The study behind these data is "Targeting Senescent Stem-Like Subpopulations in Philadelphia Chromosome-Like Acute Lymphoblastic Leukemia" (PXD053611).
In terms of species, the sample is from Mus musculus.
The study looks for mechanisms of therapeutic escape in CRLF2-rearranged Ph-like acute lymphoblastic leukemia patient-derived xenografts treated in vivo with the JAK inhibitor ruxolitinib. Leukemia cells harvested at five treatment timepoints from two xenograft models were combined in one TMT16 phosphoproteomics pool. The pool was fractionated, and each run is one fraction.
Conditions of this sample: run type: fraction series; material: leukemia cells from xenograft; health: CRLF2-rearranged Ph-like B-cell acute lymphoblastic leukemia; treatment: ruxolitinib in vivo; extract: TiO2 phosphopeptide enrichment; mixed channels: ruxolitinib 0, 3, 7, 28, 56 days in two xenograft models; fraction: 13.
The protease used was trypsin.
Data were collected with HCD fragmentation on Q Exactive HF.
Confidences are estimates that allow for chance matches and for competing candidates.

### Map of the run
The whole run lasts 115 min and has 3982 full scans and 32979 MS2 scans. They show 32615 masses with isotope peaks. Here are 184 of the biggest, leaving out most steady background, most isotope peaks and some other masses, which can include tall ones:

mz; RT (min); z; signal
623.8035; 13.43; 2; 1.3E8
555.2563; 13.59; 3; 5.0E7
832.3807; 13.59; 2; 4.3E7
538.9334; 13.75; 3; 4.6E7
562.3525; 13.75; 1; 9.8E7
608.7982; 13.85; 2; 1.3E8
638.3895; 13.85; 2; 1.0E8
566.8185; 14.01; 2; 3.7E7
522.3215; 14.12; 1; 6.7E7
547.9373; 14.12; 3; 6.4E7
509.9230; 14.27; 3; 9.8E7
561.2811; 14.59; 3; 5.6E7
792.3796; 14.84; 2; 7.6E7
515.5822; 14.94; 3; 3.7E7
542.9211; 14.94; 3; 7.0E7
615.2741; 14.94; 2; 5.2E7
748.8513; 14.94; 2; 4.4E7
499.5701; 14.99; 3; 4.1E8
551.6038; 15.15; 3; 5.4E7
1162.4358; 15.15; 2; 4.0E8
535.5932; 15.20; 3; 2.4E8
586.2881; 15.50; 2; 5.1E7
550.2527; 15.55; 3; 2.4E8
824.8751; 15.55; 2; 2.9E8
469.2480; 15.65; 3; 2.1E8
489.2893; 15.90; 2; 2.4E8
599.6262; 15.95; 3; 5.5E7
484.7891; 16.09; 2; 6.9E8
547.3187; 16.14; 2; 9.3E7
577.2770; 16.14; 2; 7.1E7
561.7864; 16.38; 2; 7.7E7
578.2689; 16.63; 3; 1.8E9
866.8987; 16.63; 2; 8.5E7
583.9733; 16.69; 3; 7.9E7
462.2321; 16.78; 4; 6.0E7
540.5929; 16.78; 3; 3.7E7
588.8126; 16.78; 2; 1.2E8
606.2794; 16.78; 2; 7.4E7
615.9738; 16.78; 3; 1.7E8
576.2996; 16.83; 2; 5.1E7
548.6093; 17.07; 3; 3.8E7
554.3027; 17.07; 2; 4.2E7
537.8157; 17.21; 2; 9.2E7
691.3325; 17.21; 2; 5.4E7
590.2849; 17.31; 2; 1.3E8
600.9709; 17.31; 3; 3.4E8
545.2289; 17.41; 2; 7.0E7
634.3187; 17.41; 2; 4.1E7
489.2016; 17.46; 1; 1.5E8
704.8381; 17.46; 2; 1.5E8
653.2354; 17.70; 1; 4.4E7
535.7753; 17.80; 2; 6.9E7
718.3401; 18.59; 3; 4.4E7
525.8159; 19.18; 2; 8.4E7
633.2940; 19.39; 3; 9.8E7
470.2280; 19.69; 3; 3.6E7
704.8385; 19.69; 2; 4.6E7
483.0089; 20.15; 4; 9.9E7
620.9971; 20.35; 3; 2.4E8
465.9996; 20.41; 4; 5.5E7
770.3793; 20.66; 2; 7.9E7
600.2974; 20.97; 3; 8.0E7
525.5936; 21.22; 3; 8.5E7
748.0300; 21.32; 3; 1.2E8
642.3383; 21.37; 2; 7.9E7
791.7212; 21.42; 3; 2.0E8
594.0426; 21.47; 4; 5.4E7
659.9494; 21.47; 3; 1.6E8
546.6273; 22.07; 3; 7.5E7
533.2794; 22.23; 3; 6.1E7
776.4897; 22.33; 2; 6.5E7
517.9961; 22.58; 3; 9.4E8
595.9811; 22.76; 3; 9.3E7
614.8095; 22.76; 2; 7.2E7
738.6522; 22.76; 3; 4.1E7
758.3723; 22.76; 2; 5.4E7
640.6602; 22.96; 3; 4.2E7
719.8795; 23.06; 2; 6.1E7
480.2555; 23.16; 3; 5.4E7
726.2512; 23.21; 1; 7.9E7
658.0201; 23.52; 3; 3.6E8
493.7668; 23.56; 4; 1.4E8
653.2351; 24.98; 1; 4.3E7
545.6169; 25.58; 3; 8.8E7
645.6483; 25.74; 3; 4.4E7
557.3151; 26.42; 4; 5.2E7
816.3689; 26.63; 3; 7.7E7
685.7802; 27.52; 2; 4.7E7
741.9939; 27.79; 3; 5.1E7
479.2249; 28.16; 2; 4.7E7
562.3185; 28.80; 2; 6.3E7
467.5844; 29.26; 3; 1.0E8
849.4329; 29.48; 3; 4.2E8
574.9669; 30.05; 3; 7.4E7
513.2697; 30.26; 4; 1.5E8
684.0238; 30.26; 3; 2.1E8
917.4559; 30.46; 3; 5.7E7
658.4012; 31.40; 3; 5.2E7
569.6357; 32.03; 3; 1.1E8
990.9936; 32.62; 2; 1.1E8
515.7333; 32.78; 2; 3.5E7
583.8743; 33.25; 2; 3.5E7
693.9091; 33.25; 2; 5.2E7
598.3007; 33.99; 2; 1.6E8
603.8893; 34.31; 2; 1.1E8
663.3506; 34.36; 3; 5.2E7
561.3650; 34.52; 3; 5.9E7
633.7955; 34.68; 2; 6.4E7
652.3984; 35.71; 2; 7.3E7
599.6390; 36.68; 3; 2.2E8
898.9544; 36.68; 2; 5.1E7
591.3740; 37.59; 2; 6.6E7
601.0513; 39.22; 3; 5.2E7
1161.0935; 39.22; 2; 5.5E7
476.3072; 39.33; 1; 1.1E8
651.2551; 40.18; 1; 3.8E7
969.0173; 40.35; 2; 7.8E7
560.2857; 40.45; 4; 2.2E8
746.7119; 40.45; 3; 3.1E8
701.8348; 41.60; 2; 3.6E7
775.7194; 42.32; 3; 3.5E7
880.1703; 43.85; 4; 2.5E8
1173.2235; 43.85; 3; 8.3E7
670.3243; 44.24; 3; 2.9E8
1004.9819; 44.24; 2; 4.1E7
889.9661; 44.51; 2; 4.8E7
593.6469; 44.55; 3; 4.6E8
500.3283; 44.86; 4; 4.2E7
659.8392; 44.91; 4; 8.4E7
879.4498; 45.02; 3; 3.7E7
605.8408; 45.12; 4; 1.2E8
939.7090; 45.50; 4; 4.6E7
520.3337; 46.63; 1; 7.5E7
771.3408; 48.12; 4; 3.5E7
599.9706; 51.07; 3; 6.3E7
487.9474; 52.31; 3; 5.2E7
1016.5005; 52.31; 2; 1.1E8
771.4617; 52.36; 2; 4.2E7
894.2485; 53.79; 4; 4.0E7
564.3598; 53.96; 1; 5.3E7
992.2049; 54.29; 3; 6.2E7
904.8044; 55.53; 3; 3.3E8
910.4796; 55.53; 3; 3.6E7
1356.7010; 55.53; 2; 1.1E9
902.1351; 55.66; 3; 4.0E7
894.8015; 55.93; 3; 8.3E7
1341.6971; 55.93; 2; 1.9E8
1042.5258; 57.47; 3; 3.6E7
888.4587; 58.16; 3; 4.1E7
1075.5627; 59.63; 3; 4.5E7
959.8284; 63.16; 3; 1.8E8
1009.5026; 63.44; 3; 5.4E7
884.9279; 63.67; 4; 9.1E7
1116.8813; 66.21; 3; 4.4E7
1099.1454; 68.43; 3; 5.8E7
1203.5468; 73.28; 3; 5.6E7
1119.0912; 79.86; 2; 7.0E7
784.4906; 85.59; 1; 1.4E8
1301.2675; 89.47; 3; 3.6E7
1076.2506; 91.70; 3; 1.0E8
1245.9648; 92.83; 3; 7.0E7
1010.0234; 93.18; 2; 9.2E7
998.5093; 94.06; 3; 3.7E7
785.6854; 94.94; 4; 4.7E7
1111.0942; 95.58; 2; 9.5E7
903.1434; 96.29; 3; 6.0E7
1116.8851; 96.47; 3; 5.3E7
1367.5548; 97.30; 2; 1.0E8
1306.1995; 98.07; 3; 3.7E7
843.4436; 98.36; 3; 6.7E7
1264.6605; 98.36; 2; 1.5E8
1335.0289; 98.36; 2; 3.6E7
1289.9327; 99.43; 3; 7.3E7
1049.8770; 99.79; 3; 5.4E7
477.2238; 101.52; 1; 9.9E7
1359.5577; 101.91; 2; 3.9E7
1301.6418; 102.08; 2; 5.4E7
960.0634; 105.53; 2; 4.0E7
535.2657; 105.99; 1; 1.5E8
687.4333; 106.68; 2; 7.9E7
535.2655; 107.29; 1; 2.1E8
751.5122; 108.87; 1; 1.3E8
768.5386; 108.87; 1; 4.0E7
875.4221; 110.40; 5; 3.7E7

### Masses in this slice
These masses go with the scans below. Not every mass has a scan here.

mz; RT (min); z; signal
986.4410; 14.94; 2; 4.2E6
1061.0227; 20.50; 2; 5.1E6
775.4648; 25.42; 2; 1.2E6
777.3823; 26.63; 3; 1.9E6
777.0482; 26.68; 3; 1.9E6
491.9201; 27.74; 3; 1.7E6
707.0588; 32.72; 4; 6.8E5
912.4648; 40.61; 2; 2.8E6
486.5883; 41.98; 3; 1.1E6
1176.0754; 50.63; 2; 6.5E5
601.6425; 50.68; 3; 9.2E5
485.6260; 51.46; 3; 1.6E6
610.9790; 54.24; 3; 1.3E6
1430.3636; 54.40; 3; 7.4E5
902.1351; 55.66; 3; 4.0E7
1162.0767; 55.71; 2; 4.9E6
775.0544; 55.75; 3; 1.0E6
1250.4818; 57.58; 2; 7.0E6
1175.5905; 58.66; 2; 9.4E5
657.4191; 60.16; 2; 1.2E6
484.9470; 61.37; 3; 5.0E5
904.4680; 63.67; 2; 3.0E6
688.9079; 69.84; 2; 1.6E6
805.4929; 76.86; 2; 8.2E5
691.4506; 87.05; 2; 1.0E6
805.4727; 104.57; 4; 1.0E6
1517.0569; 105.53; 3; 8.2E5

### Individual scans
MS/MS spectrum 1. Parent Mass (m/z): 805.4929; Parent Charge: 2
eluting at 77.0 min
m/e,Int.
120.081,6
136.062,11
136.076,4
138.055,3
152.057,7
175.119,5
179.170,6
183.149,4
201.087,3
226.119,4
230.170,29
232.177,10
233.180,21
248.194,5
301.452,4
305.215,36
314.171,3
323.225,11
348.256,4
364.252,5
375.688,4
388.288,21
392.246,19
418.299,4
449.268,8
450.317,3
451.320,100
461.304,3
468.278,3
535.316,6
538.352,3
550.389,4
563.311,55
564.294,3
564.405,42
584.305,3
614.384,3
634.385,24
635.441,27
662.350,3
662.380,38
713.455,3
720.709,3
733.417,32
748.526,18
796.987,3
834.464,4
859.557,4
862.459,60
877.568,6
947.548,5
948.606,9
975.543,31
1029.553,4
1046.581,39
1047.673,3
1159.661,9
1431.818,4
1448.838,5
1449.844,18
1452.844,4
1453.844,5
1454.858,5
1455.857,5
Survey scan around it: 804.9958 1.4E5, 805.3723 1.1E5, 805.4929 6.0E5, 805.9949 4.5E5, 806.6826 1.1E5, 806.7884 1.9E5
Ranking:
1. [TMTpro]-SGNVAELALK[TMTpro] 99%
Peaks accounted for:
y1	451.320
y2	564.405
y3	635.441
y4	748.526
y5	877.568
y6	948.606
y7	1047.673
b1	392.246
b2	449.268
b3	563.311
b4	662.380
b5	733.417
b6	862.459
b7	975.543
b8	1046.581
b9	1159.661
y5-H2O	859.557
b8-NH3	1029.553
a1	364.252
a3	535.316
a4	634.385
a6	834.464
a7	947.548
precursor-NH3++	796.987
AE internal	201.087
AEL internal	314.171
tag ion	305.215

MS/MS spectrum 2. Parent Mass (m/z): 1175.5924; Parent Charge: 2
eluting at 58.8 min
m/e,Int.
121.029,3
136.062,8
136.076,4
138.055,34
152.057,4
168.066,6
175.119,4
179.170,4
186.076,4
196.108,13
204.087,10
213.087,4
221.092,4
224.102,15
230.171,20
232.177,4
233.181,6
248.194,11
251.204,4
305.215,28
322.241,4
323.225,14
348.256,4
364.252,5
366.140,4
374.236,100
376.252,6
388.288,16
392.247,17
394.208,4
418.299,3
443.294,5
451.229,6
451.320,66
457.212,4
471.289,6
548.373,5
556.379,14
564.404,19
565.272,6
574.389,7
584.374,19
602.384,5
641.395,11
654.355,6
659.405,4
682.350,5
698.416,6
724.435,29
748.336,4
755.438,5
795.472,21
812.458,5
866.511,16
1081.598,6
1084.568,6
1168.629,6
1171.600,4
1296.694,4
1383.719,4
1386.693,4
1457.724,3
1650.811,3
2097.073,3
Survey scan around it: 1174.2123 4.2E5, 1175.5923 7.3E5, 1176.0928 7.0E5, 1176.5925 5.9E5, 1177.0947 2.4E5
Ranking:
1. [TMTpro]-S[Phospho]PLGGGGGSGASSQAAC[Carbamidomethyl]LK[TMTpro] 99%
Peaks accounted for:
y1	451.320
y2	564.404
y3	724.435
y4	795.472
y5	866.511
y7	1081.598
y8	1168.629
y10	1296.694
y11	1383.719
b3	682.350
y16-H2O	1650.811
b2-H3PO4	471.289
b3-H3PO4	584.374
b4-H3PO4	641.395
b5-H3PO4	698.416
b6-H3PO4	755.438
b7-H3PO4	812.458
b11-H3PO4	1084.568
b12-H3PO4	1171.600
b14-H3PO4	1386.693
b15-H3PO4	1457.724
a3	654.355
tag ion	305.215

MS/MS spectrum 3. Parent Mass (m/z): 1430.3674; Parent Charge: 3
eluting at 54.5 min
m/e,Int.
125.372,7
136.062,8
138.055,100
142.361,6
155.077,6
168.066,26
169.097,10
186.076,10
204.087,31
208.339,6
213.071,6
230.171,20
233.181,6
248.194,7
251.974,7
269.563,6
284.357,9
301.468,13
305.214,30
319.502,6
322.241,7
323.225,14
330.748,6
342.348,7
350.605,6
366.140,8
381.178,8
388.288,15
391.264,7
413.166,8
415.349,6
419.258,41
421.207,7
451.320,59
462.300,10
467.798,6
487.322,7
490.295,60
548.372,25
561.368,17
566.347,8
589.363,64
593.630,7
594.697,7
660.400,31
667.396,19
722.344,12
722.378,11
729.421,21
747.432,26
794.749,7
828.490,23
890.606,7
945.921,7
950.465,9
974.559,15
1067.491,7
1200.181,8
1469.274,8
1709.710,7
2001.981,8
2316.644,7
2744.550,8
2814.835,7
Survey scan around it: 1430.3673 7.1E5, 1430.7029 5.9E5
Ranking:
1. [TMTpro]-NAVASVQNGPGGGTSSSSIGNASK[TMTpro]SDES[Phospho]GAEETDK[TMTpro] as its M+1 isotope 25%
2. [TMTpro]-NAVASVQNGPGGGTS[Phospho]SSSIGNASK[TMTpro]SDESGAEETDK[TMTpro] as its M+1 isotope 10%
3. [TMTpro]-NAVASVQNGPGGGTSS[Phospho]SSIGNASK[TMTpro]SDESGAEETDK[TMTpro] as its M+1 isotope 10%
4. [TMTpro]-NAVASVQNGPGGGTSSS[Phospho]SIGNASK[TMTpro]SDESGAEETDK[TMTpro] as its M+1 isotope 10%
Peaks accounted for (top candidate):
y1	451.320
y2	566.347
y3	667.396
b1	419.258
b2	490.295
b3	589.363
b4	660.400
b5	747.432
b7	974.559
b5-H2O	729.421
b6-H2O	828.490
a1	391.264
a2	462.300
a3	561.368
tag ion	305.214

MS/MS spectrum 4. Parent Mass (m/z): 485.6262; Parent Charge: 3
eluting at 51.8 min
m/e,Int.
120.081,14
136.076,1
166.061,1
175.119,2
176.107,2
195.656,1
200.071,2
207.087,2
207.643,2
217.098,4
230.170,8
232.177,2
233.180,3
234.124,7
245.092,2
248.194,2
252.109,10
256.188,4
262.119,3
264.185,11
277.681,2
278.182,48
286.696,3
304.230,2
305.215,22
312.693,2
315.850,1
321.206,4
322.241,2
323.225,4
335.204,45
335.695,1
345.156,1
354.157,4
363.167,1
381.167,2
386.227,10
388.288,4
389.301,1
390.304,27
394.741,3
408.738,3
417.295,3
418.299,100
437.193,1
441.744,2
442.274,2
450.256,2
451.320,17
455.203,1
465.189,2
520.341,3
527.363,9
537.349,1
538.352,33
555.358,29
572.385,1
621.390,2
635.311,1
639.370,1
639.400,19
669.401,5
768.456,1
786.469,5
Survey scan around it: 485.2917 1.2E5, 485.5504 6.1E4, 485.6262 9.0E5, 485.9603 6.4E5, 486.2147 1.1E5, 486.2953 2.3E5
Ranking:
1. [TMTpro]-IHNFTSK[TMTpro] 99%
Peaks accounted for:
y1	451.320
y2	538.352
y3	639.400
y4	786.469
b1	418.299
b2	555.358
b2++	278.182
b3	669.401
b3++	335.204
b4++	408.738
y2-H2O	520.341
y3-H2O	621.390
y4-H2O	768.456
b2-H2O	537.349
b5-H2O++	450.256
a1	390.304
a2	527.363
NF-CO internal	234.124
HN internal	252.109
NF internal	262.119
NFT-H2O internal	345.156
NFT internal	363.167
imm F	120.081
tag ion	305.215

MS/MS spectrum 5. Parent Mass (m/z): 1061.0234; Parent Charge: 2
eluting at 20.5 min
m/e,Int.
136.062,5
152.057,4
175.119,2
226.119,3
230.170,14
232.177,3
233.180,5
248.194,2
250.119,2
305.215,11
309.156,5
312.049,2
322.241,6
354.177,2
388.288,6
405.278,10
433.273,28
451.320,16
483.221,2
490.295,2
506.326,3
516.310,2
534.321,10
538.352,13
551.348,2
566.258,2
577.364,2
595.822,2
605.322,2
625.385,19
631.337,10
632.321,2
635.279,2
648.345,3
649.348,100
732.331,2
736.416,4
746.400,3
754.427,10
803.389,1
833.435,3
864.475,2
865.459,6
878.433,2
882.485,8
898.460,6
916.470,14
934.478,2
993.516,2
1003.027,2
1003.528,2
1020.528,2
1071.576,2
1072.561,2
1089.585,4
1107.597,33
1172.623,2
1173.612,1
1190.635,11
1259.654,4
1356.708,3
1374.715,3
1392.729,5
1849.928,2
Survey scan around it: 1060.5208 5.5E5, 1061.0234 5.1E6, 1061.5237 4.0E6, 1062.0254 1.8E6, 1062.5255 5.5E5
Ranking:
1. [TMTpro]-QTDPST[Phospho]PQQESSK[TMTpro] 99%
Peaks accounted for:
y1	451.320
y2	538.352
y3	625.385
y4	754.427
y5	882.485
y7	1107.597
b1	433.273
b2	534.321
b3	649.348
b4	746.400
b5	833.435
y4-H2O	736.416
y5-H2O	864.475
y5-NH3	865.459
y6-NH3	993.516
y7-H2O	1089.585
y8-H3PO4	1190.635
y8-H3PO4++	595.822
y10-H3PO4	1374.715
b2-H2O	516.310
b3-H2O	631.337
b3-NH3	632.321
b6-H3PO4	916.470
a1	405.278
a2	506.326
PQ internal	226.119
PQQ internal	354.177
PQQE internal	483.221
tag ion	305.215

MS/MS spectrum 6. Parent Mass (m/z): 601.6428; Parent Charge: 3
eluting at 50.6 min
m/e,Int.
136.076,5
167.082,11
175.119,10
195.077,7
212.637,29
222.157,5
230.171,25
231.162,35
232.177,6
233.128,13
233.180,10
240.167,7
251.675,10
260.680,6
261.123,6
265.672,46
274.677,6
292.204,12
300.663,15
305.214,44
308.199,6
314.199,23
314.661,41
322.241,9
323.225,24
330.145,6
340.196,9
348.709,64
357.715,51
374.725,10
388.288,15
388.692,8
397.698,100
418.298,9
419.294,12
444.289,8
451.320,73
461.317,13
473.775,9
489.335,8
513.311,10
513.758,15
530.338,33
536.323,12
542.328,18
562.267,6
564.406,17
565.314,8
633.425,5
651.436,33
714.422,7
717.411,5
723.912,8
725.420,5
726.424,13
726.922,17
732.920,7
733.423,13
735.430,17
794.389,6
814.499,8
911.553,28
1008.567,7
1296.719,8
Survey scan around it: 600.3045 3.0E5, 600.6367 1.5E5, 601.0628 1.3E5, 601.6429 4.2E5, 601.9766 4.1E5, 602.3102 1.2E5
Ranking:
1. [TMTpro]-RS[Phospho]PS[Phospho]PYSLK[TMTpro] 99%
Peaks accounted for:
y1	451.320
y2	564.406
y3	651.436
y4	814.499
y5	911.553
b1	461.317
b1++	231.162
b2++	314.661
y3-H2O	633.425
b2-H3PO4	530.338
b2-H3PO4++	265.672
b3-H3PO4++	314.199
b4-H3PO4	794.389
b4-H3PO4++	397.698
PY-CO internal	233.128
PY internal	261.123
imm Y	136.076
tag ion	305.214

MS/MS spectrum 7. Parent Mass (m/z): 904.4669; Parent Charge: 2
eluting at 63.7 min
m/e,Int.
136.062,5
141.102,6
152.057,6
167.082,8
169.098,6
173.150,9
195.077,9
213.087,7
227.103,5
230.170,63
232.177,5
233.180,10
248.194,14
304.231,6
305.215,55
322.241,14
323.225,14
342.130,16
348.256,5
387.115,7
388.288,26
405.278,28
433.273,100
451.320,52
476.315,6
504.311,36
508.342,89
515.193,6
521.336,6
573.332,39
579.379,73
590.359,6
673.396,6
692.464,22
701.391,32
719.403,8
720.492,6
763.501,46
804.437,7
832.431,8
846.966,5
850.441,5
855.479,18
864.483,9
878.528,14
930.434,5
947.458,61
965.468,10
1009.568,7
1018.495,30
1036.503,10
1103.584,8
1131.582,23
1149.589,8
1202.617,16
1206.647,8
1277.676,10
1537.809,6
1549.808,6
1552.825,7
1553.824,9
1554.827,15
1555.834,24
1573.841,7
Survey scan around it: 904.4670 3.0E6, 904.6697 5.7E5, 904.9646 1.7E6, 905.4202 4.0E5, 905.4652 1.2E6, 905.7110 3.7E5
Ranking:
1. [TMTpro]-QAS[Phospho]QMDALAGK[TMTpro] 99%
Peaks accounted for:
y1	451.320
y2	508.342
y3	579.379
y4	692.464
y5	763.501
y6	878.528
y7	1009.568
b1	433.273
b2	504.311
y9-H3PO4	1206.647
y10-H3PO4	1277.676
b3-H3PO4	573.332
b4-H3PO4	701.391
b5-H3PO4	832.431
b6-H3PO4	947.458
b7-H3PO4	1018.495
b8-H3PO4	1131.582
b9-H3PO4	1202.617
a1	405.278
a2	476.315
precursor-H3PO4++	855.479
tag ion	305.215

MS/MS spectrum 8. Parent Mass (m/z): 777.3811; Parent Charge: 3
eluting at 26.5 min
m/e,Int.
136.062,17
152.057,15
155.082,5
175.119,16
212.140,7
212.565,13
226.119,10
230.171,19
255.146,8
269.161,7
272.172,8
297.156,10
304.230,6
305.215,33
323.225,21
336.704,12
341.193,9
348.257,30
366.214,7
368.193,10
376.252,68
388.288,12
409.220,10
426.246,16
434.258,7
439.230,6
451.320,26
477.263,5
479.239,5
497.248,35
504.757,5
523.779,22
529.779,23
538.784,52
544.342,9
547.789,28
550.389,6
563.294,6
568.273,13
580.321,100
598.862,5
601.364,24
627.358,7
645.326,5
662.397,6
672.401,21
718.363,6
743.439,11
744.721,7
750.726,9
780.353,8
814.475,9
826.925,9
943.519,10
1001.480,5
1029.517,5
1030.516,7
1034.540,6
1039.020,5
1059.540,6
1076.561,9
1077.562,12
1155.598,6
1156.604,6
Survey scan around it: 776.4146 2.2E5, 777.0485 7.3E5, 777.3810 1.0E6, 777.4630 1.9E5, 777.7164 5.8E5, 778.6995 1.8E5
Ranking:
1. [TMTpro]-APAGAAAEPDPSRSS[Phospho]PGPGPR as its M+1 isotope 70%
2. [TMTpro]-APAGAAAEPDPS[Phospho]RSSPGPGPR as its M+1 isotope 15%
3. [TMTpro]-APAGAAAEPDPSRS[Phospho]SPGPGPR as its M+1 isotope 15%
Peaks accounted for (top candidate):
y1	175.119
y2	272.172
y4	426.246
y6	580.321
b1	376.252
b3	544.342
b4	601.364
b5	672.401
b6	743.439
b7	814.475
b8	943.519
b10	1155.598
y2-NH3	255.146
y4-NH3	409.220
y6-NH3	563.294
y11-H3PO4	1076.561
y11-H3PO4++	538.784
a1	348.257
PG internal	155.082
PAG internal	226.119
PAGA internal	297.156
PSR internal	341.193
PAGAA internal	368.193
PAGAAA internal	439.230
tag ion	305.215
y11-H3PO4 isotope	1077.562
b10 isotope	1156.604

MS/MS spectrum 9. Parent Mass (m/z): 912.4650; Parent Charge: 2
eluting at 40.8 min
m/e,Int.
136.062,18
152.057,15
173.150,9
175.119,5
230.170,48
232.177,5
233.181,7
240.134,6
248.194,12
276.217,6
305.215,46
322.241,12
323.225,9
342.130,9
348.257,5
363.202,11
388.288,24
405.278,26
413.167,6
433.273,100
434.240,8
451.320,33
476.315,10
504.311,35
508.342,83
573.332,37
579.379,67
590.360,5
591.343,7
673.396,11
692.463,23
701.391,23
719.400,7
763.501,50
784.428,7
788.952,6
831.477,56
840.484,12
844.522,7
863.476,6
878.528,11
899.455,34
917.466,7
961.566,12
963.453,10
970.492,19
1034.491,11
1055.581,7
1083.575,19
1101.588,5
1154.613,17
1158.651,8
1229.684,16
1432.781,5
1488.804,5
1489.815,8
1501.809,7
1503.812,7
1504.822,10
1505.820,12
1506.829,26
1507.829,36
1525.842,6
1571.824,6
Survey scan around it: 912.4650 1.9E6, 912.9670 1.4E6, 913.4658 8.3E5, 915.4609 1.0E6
Compared with scan 7, the neutral mass is about 16.00 Da heavier. Shared peaks include that scan's b1, b2, y1, y2, y3, y4, y5 and y6.
Ranking:
1. [TMTpro]-QAS[Phospho]QM[Oxidation]DALAGK[TMTpro] 99%
Peaks accounted for:
y1	451.320
y2	508.342
y3	579.379
y4	692.463
y5	763.501
y6	878.528
b1	433.273
b2	504.311
y7-CH4SO	961.566
b3-H3PO4	573.332
b4-H3PO4	701.391
b6-H3PO4	963.453
b7-H3PO4	1034.491
a1	405.278
a2	476.315
precursor-H3PO4++	863.476
tag ion	305.215

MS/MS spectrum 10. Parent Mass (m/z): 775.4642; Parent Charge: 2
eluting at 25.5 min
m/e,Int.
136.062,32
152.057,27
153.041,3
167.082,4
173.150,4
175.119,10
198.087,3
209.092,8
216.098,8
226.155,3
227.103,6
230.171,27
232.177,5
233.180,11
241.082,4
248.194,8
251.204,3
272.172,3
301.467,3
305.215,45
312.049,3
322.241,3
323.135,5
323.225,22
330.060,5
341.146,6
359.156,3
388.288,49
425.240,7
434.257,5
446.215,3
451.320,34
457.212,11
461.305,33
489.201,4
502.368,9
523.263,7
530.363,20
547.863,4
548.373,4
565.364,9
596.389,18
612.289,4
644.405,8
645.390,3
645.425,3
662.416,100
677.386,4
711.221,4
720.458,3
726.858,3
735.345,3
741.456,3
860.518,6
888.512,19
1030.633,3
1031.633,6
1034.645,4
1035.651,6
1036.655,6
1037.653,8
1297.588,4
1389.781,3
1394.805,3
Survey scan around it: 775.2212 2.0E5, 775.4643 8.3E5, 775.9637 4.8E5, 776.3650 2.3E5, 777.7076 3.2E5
Ranking:
1. [Acetyl]-TTNPK[TMTpro]PNK[TMTpro] 99%
Peaks accounted for:
y1	451.320
y2	565.364
y3	662.416
y4++	547.863
y5++	596.389
b3	359.156
b5	888.512
y3-H2O	644.405
y3-NH3	645.390
b2-H2O	227.103
b3-H2O	341.146
a5	860.518
NPK[TMTpro]P internal	741.456
tag ion	305.215

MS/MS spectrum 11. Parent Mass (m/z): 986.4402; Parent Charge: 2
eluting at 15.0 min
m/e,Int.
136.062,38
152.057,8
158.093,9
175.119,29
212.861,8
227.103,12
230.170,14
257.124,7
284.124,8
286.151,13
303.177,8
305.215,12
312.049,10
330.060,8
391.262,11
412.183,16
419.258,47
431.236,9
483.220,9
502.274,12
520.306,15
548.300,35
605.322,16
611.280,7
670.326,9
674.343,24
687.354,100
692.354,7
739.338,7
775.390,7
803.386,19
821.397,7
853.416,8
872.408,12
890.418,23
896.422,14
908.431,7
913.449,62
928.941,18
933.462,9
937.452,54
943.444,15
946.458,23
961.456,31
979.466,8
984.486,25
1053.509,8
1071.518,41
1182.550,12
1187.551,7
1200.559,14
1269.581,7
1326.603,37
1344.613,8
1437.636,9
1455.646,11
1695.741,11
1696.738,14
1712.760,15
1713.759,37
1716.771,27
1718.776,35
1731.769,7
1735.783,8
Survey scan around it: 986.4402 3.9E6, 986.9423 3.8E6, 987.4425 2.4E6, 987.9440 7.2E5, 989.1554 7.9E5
Ranking:
1. [TMTpro]-NEGSES[Phospho]APEGQAQQR 55%
2. [TMTpro]-NEGS[Phospho]ESAPEGQAQQR 45%
Peaks accounted for (top candidate):
y1	175.119
y2	303.177
y3	431.236
y4	502.274
y6	687.354
y8	913.449
y9	984.486
b1	419.258
b2	548.300
b3	605.322
b4	692.354
b5	821.397
y1-NH3	158.093
y2-NH3	286.151
y6-NH3	670.326
y8-NH3	896.422
y10-H3PO4	1053.509
y11-H3PO4	1182.550
y12-H3PO4	1269.581
y13-H3PO4	1326.603
y14-H3PO4	1455.646
b4-H2O	674.343
b5-H2O	803.386
b6-H3PO4	890.418
b7-H3PO4	961.456
b9-H3PO4	1187.551
a1	391.262
a2	520.306
precursor-H3PO4++	937.452
PE internal	227.103
QQ internal	257.124
PEG internal	284.124
PEGQ internal	412.183
PEGQA internal	483.220
PEGQAQ internal	611.280
tag ion	305.215

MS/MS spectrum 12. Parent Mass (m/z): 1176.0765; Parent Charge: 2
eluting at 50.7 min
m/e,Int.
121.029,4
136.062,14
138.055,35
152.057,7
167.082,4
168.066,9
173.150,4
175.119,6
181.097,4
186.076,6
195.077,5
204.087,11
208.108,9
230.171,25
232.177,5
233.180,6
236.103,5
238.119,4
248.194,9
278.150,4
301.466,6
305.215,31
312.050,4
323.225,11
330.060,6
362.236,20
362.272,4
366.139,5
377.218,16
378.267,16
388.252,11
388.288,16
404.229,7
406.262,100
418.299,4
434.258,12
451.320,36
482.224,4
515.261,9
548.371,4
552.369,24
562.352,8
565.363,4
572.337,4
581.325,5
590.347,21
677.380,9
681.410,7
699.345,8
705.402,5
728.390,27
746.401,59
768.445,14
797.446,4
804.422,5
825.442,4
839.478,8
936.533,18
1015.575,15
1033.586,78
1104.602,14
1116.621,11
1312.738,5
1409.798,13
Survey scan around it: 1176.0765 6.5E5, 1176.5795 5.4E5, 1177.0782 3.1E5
Ranking:
1. [TMTpro]-TPSSS[Phospho]PPVT[Phospho]PPASETK[TMTpro] 98%
Peaks accounted for:
y1	451.320
y2	552.369
y3	681.410
y4	768.445
y5	839.478
y6	936.533
y7	1033.586
b1	406.262
b3	590.347
b4	677.380
y7-H2O	1015.575
y8-H3PO4	1116.621
y10-H3PO4	1312.738
y11-H3PO4	1409.798
y11-H3PO4++	705.402
b3-H2O	572.337
b5-H3PO4	746.401
a1	378.267
a3	562.352
PPASE internal	482.224
tag ion	305.215

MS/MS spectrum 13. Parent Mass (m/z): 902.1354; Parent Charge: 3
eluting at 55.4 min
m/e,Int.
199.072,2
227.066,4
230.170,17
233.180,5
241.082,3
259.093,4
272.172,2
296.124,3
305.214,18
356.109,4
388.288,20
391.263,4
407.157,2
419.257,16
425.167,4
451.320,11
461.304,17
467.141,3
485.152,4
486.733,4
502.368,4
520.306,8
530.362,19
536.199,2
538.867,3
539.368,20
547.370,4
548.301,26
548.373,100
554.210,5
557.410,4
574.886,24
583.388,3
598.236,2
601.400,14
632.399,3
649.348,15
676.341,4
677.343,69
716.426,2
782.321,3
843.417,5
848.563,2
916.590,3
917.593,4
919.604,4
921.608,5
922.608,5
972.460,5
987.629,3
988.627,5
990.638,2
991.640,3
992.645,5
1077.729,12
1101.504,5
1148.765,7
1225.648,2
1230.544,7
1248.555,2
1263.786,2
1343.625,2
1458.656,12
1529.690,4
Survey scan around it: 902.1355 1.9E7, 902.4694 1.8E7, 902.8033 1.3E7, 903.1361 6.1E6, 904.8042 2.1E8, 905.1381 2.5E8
Ranking: no peptide assigned

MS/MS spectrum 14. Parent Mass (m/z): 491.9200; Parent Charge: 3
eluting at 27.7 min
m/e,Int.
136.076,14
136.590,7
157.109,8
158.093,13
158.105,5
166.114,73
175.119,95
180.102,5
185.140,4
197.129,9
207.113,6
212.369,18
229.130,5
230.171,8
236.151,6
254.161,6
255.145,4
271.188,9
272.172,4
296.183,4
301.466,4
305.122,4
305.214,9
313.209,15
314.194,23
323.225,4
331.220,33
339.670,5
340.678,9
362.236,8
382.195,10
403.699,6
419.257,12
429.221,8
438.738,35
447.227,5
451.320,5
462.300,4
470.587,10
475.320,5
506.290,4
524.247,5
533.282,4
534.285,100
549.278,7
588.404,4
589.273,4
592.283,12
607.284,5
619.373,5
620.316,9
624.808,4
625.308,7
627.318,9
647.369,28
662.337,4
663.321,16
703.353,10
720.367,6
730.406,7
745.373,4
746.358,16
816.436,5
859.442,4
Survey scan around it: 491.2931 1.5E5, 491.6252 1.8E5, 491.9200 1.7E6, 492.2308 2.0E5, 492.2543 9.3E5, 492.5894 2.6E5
Ranking:
1. [TMTpro]-GGDLM[Oxidation]AYDRR 99%
Peaks accounted for:
y1	175.119
y2	331.220
y2++	166.114
y5++	340.678
b1	362.236
b2	419.257
b3	534.285
b4	647.369
y1-H2O	157.109
y1-NH3	158.093
y2-H2O	313.209
y2-NH3	314.194
y3-NH3	429.221
y4-NH3	592.283
y5-H2O	662.337
y5-NH3	663.321
b5-CH4SO	730.406
a3	506.290
a4	619.373
precursor-CH4SO+++	470.587
imm Y	136.076
tag ion	305.214

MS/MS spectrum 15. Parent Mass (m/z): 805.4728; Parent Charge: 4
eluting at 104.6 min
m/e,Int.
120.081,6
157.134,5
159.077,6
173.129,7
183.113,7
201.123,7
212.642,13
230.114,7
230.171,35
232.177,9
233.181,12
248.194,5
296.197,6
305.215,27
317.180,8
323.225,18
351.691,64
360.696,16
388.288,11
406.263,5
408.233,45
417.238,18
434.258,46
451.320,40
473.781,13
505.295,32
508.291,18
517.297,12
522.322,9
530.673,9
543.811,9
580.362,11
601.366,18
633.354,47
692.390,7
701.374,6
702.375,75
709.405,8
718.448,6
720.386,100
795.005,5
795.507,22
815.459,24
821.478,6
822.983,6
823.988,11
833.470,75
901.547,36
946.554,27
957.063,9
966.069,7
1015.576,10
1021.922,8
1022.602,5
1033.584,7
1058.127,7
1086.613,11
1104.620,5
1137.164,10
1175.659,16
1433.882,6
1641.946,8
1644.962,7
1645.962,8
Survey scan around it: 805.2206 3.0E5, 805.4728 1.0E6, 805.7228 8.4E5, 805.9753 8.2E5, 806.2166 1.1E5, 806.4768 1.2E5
Ranking:
1. [TMTpro]-EAQSLISAAIEP[Oxidation]DK[TMTpro]K[TMTpro]EEK[TMTpro] 65%
Peaks accounted for:
y1	451.320
y2	580.362
y3	709.405
y7++	901.547
y7+++	601.366
y8++	966.069
y9++	1022.602
y10++	1058.127
y12++	1137.164
b1	434.258
b2	505.295
b3	633.354
b4	720.386
b5	833.470
b6	946.554
b7	1033.584
b8	1104.620
b9	1175.659
y8-H2O++	957.063
b4-H2O	702.375
b5-H2O	815.459
b7-H2O	1015.576
b8-H2O	1086.613
a1	406.263
a4	692.390
SA internal	159.077
SL-CO internal	173.129
SL-H2O internal	183.113
SL internal	201.123
SAA internal	230.114
tag ion	305.215

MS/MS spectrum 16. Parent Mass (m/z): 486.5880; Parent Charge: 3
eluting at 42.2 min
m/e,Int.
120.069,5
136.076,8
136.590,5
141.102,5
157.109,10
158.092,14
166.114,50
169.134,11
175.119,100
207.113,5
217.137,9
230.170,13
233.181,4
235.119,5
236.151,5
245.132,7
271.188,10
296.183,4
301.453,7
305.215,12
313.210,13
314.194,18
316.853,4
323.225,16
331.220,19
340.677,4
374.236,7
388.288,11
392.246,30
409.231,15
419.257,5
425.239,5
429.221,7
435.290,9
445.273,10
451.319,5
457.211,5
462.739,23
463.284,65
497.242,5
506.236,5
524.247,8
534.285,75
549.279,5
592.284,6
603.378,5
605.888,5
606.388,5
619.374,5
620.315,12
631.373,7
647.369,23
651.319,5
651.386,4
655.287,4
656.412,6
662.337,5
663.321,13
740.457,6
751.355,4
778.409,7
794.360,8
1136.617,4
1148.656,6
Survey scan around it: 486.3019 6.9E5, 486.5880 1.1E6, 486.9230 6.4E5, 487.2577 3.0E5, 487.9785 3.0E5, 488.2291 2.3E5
Relative to scan 14, this peptide measures about 16.00 Da lighter. Recurring here: scan 14's b2, b3, b4, y1, y2, y2++ and y5++.
Ranking:
1. [TMTpro]-GGDLMAYDRR 99%
Peaks accounted for:
y1	175.119
y2	331.220
y2++	166.114
y5++	340.677
y7++	462.739
b2	419.257
b3	534.285
b4	647.369
b5	778.409
y1-H2O	157.109
y1-NH3	158.092
y2-H2O	313.210
y2-NH3	314.194
y3-NH3	429.221
y4-NH3	592.284
y5-H2O	662.337
y5-NH3	663.321
y6-NH3	794.360
a4	619.374
LM-CO internal	217.137
LM internal	245.132
AYDR internal	506.236
imm Y	136.076
tag ion	305.215

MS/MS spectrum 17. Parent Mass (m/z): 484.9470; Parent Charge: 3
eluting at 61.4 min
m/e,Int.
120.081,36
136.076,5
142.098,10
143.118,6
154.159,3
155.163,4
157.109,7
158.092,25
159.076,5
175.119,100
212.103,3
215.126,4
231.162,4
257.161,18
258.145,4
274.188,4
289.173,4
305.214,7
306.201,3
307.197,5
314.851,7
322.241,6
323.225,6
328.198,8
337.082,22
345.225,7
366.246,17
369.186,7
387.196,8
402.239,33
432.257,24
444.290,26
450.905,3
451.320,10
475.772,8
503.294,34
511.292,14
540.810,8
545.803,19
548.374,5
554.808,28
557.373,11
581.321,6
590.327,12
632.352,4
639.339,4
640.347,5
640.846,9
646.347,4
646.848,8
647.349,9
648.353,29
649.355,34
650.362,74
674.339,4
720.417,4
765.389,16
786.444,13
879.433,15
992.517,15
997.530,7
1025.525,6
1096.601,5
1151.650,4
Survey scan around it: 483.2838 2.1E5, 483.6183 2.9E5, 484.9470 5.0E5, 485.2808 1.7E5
Ranking:
1. [TMTpro]-RLNDFASAVR 99%
Peaks accounted for:
y1	175.119
y2	274.188
y3	345.225
y4	432.257
y5	503.294
y6	650.362
y7	765.389
y8	879.433
y9	992.517
b1++	231.162
b4++	402.239
b5++	475.772
b6++	511.292
b7++	554.808
b8++	590.327
y1-H2O	157.109
y1-NH3	158.092
y2-NH3	257.161
y3-NH3	328.198
y6-H2O	632.352
b2-NH3	557.373
b4-NH3	786.444
b7-H2O++	545.803
b8-H2O++	581.321
AS internal	159.076
SAV internal	258.145
imm F	120.081
tag ion	305.214

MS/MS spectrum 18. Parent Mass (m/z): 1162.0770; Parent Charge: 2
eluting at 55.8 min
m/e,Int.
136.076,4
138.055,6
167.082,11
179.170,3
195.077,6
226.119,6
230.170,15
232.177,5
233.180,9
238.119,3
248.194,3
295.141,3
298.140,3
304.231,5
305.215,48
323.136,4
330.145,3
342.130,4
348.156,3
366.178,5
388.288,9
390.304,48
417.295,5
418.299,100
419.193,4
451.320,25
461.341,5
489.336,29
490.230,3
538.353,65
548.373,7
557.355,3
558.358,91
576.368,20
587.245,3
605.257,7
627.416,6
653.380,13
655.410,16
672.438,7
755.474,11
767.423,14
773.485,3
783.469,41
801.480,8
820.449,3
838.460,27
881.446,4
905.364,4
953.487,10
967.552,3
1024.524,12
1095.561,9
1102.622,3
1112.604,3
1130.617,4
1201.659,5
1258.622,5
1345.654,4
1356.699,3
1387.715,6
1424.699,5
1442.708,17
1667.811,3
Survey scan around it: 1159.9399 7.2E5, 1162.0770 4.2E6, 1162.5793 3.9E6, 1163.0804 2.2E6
Ranking:
1. [TMTpro]-LAS[Phospho]PQPSYAADANDSK[TMTpro] 99%
Peaks accounted for:
y1	451.320
y2	538.353
y3	653.380
y4	767.423
y5	838.460
y6	953.487
y7	1024.524
y8	1095.561
y9	1258.622
y10	1345.654
y11	1442.708
y13	1667.811
b1	418.299
b2	489.336
b5	881.446
y5-H2O	820.449
y11-H2O	1424.699
b3-H3PO4	558.358
b4-H3PO4	655.410
b5-H3PO4	783.469
b7-H3PO4	967.552
b8-H3PO4	1130.617
b9-H3PO4	1201.659
b11-H3PO4	1387.715
a1	390.304
a2	461.341
PQ internal	226.119
PSY-H2O internal	330.145
PSY internal	348.156
PSYA internal	419.193
PSYAA internal	490.230
PSYAAD internal	605.257
imm Y	136.076
tag ion	305.215

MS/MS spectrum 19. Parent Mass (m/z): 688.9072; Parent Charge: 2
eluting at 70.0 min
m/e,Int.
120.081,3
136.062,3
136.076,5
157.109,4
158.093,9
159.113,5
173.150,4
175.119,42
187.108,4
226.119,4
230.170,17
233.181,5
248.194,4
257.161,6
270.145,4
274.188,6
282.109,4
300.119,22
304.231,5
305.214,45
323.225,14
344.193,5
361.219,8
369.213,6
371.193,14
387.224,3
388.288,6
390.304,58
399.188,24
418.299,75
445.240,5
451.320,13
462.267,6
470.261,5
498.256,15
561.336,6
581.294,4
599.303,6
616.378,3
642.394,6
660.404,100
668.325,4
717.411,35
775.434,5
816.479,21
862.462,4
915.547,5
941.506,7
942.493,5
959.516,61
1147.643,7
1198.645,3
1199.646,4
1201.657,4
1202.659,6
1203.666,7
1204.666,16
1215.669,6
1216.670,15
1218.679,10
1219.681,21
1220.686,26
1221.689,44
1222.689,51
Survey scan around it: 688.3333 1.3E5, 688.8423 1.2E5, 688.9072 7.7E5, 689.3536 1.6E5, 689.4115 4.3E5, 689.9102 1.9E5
Ranking:
1. [TMTpro]-LPSDVVTSVR 99%
Peaks accounted for:
y1	175.119
y2	274.188
y3	361.219
y4	462.267
y5	561.336
y6	660.404
y7	775.434
y8	862.462
y9	959.516
b1	418.299
b4	717.411
b5	816.479
b6	915.547
y1-H2O	157.109
y1-NH3	158.093
y2-NH3	257.161
y3-NH3	344.193
y4-NH3	445.240
y6-H2O	642.394
y9-H2O	941.506
y9-NH3	942.493
a1	390.304
SV-CO internal	159.113
SV internal	187.108
PSD-H2O internal	282.109
PSD internal	300.119
VVTS internal	387.224
PSDV internal	399.188
PSDVV internal	498.256
PSDVVT internal	599.303
tag ion	305.214

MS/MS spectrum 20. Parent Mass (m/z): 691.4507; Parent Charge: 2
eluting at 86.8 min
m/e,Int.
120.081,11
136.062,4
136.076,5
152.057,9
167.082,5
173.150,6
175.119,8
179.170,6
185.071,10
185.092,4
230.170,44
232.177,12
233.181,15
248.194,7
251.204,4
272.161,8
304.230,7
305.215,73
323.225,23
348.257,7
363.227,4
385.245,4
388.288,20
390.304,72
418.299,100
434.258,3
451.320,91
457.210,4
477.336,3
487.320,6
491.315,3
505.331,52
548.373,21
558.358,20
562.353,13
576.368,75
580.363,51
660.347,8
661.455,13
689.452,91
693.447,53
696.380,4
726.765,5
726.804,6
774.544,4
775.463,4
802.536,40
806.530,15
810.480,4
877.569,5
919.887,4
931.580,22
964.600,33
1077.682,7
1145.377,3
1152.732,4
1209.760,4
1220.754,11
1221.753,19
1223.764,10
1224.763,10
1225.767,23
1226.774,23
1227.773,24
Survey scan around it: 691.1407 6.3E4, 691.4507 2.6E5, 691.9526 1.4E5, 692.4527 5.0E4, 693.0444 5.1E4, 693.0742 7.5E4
Ranking:
1. [TMTpro]-ISAIIEK[TMTpro] 90%
2. [TMTpro]-LSAILEK[TMTpro] 10%
Peaks accounted for (top candidate):
y1	451.320
y2	580.363
y3	693.447
y4	806.530
y5	877.569
y6	964.600
b1	418.299
b2	505.331
b3	576.368
b4	689.452
b5	802.536
b6	931.580
y2-H2O	562.353
b2-H2O	487.320
b3-H2O	558.358
a1	390.304
a2	477.336
a3	548.373
a4	661.455
a5	774.544
SAI internal	272.161
SAII internal	385.245
tag ion	305.215

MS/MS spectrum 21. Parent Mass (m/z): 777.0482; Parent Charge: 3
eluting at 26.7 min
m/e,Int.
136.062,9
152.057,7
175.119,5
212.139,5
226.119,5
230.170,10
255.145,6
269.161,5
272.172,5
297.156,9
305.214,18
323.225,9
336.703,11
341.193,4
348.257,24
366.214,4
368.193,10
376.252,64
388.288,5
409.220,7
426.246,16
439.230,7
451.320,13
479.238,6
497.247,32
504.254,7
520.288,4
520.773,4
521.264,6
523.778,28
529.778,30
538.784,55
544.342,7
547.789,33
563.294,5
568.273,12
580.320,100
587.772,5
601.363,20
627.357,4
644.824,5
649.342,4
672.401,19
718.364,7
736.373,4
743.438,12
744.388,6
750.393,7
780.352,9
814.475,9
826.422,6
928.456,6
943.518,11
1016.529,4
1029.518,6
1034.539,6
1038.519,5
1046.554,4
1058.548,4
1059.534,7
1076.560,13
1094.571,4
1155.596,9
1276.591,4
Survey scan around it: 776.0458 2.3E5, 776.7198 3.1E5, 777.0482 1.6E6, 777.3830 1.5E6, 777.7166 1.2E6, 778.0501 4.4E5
Ranking:
1. [TMTpro]-APAGAAAEPDPSRSS[Phospho]PGPGPR 95%
Peaks accounted for:
y1	175.119
y2	272.172
y4	426.246
y6	580.320
y11++	587.772
b1	376.252
b3	544.342
b4	601.363
b5	672.401
b6	743.438
b7	814.475
b8	943.518
b10	1155.596
y2-NH3	255.145
y4-NH3	409.220
y6-NH3	563.294
y7-H3PO4	649.342
y8-H3PO4	736.373
y11-H3PO4	1076.560
y11-H3PO4++	538.784
y13-H3PO4++	644.824
y20-H3PO4++	928.456
b15-H3PO4++	826.422
a1	348.257
precursor-H3PO4+++	744.388
PAG internal	226.119
PAGA internal	297.156
PSR internal	341.193
PAGAA internal	368.193
PAGAAA internal	439.230
tag ion	305.214

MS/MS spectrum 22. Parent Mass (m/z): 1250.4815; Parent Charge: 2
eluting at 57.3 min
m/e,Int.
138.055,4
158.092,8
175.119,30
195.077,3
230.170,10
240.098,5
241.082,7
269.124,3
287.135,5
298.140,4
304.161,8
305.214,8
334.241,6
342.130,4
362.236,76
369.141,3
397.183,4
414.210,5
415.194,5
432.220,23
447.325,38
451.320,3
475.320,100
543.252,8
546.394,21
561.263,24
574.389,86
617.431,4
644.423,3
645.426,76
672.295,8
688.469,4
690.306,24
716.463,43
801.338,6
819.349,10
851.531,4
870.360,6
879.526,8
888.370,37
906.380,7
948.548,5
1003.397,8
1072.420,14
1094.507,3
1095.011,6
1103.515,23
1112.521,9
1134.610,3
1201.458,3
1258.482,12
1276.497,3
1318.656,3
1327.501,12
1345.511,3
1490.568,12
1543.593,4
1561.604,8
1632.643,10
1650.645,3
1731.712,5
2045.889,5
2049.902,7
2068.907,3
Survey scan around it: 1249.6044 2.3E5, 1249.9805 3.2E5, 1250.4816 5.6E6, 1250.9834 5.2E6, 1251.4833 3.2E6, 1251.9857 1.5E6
Ranking:
1. [TMTpro]-GLVAAYS[Phospho]GES[Phospho]DS[Phospho]EEEQER 98%
Peaks accounted for:
y1	175.119
y2	304.161
y3	432.220
y4	561.263
y5	690.306
y6	819.349
b1	362.236
b2	475.320
b3	574.389
b4	645.426
b5	716.463
b6	879.526
y1-NH3	158.092
y2-NH3	287.135
y3-H2O	414.210
y3-NH3	415.194
y4-H2O	543.252
y5-H2O	672.295
y6-H2O	801.338
y7-H3PO4	888.370
y8-H3PO4	1003.397
b7-H3PO4	948.548
b9-H3PO4	1134.610
a1	334.241
a2	447.325
a3	546.394
a4	617.431
a5	688.469
a6	851.531
tag ion	305.214

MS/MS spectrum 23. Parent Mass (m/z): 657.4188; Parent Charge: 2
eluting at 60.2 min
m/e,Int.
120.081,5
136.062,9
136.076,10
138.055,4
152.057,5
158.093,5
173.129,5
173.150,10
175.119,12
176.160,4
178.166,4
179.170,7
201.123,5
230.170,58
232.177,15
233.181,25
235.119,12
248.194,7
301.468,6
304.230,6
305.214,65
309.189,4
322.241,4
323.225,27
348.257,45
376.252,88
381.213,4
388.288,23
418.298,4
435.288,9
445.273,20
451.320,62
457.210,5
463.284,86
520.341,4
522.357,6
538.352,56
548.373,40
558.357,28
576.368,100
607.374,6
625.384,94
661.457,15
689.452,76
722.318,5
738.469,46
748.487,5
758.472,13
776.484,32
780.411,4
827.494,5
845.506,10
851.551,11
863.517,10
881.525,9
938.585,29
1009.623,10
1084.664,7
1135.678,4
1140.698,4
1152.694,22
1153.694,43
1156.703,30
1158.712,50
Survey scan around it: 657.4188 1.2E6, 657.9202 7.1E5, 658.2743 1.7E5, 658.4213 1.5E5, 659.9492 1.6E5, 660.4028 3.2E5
Ranking:
1. [TMTpro]-ASLLSSK[TMTpro] 98%
Peaks accounted for:
y1	451.320
y2	538.352
y3	625.384
y4	738.469
y5	851.551
y6	938.585
b1	376.252
b2	463.284
b3	576.368
b4	689.452
b5	776.484
b6	863.517
y2-H2O	520.341
y3-H2O	607.374
b2-H2O	445.273
b3-H2O	558.357
b5-H2O	758.472
b6-H2O	845.506
a1	348.257
a2	435.288
a3	548.373
a4	661.457
a5	748.487
SL-CO internal	173.129
SL internal	201.123
tag ion	305.214

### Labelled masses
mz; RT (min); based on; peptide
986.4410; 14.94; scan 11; [TMTpro]-NEGSES[Phospho]APEGQAQQR (site uncertain)
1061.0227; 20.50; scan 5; [TMTpro]-QTDPST[Phospho]PQQESSK[TMTpro]
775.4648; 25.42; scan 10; [Acetyl]-TTNPK[TMTpro]PNK[TMTpro]
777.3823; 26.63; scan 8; [TMTpro]-APAGAAAEPDPSRSS[Phospho]PGPGPR as its M+1 isotope (site uncertain)
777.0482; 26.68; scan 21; [TMTpro]-APAGAAAEPDPSRSS[Phospho]PGPGPR
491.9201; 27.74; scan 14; [TMTpro]-GGDLM[Oxidation]AYDRR
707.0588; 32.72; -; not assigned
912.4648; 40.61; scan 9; [TMTpro]-QAS[Phospho]QM[Oxidation]DALAGK[TMTpro]
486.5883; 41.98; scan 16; [TMTpro]-GGDLMAYDRR
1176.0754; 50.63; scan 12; [TMTpro]-TPSSS[Phospho]PPVT[Phospho]PPASETK[TMTpro]
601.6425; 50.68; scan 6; [TMTpro]-RS[Phospho]PS[Phospho]PYSLK[TMTpro]
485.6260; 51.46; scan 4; [TMTpro]-IHNFTSK[TMTpro]
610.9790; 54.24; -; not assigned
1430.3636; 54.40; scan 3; [TMTpro]-NAVASVQNGPGGGTSSSSIGNASK[TMTpro]SDES[Phospho]GAEETDK[TMTpro] as its M+1 isotope (only a guess)
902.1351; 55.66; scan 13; not assigned
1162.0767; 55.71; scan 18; [TMTpro]-LAS[Phospho]PQPSYAADANDSK[TMTpro]
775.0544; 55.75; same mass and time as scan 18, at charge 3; [TMTpro]-LAS[Phospho]PQPSYAADANDSK[TMTpro]
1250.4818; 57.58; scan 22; [TMTpro]-GLVAAYS[Phospho]GES[Phospho]DS[Phospho]EEEQER
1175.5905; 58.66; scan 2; [TMTpro]-S[Phospho]PLGGGGGSGASSQAAC[Carbamidomethyl]LK[TMTpro]
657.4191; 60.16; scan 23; [TMTpro]-ASLLSSK[TMTpro]
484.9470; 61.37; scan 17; [TMTpro]-RLNDFASAVR
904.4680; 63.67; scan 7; [TMTpro]-QAS[Phospho]QMDALAGK[TMTpro]
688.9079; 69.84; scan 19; [TMTpro]-LPSDVVTSVR
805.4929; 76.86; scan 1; [TMTpro]-SGNVAELALK[TMTpro]
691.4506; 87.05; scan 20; [TMTpro]-ISAIIEK[TMTpro]
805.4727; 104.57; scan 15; [TMTpro]-EAQSLISAAIEP[Oxidation]DK[TMTpro]K[TMTpro]EEK[TMTpro] (uncertain)
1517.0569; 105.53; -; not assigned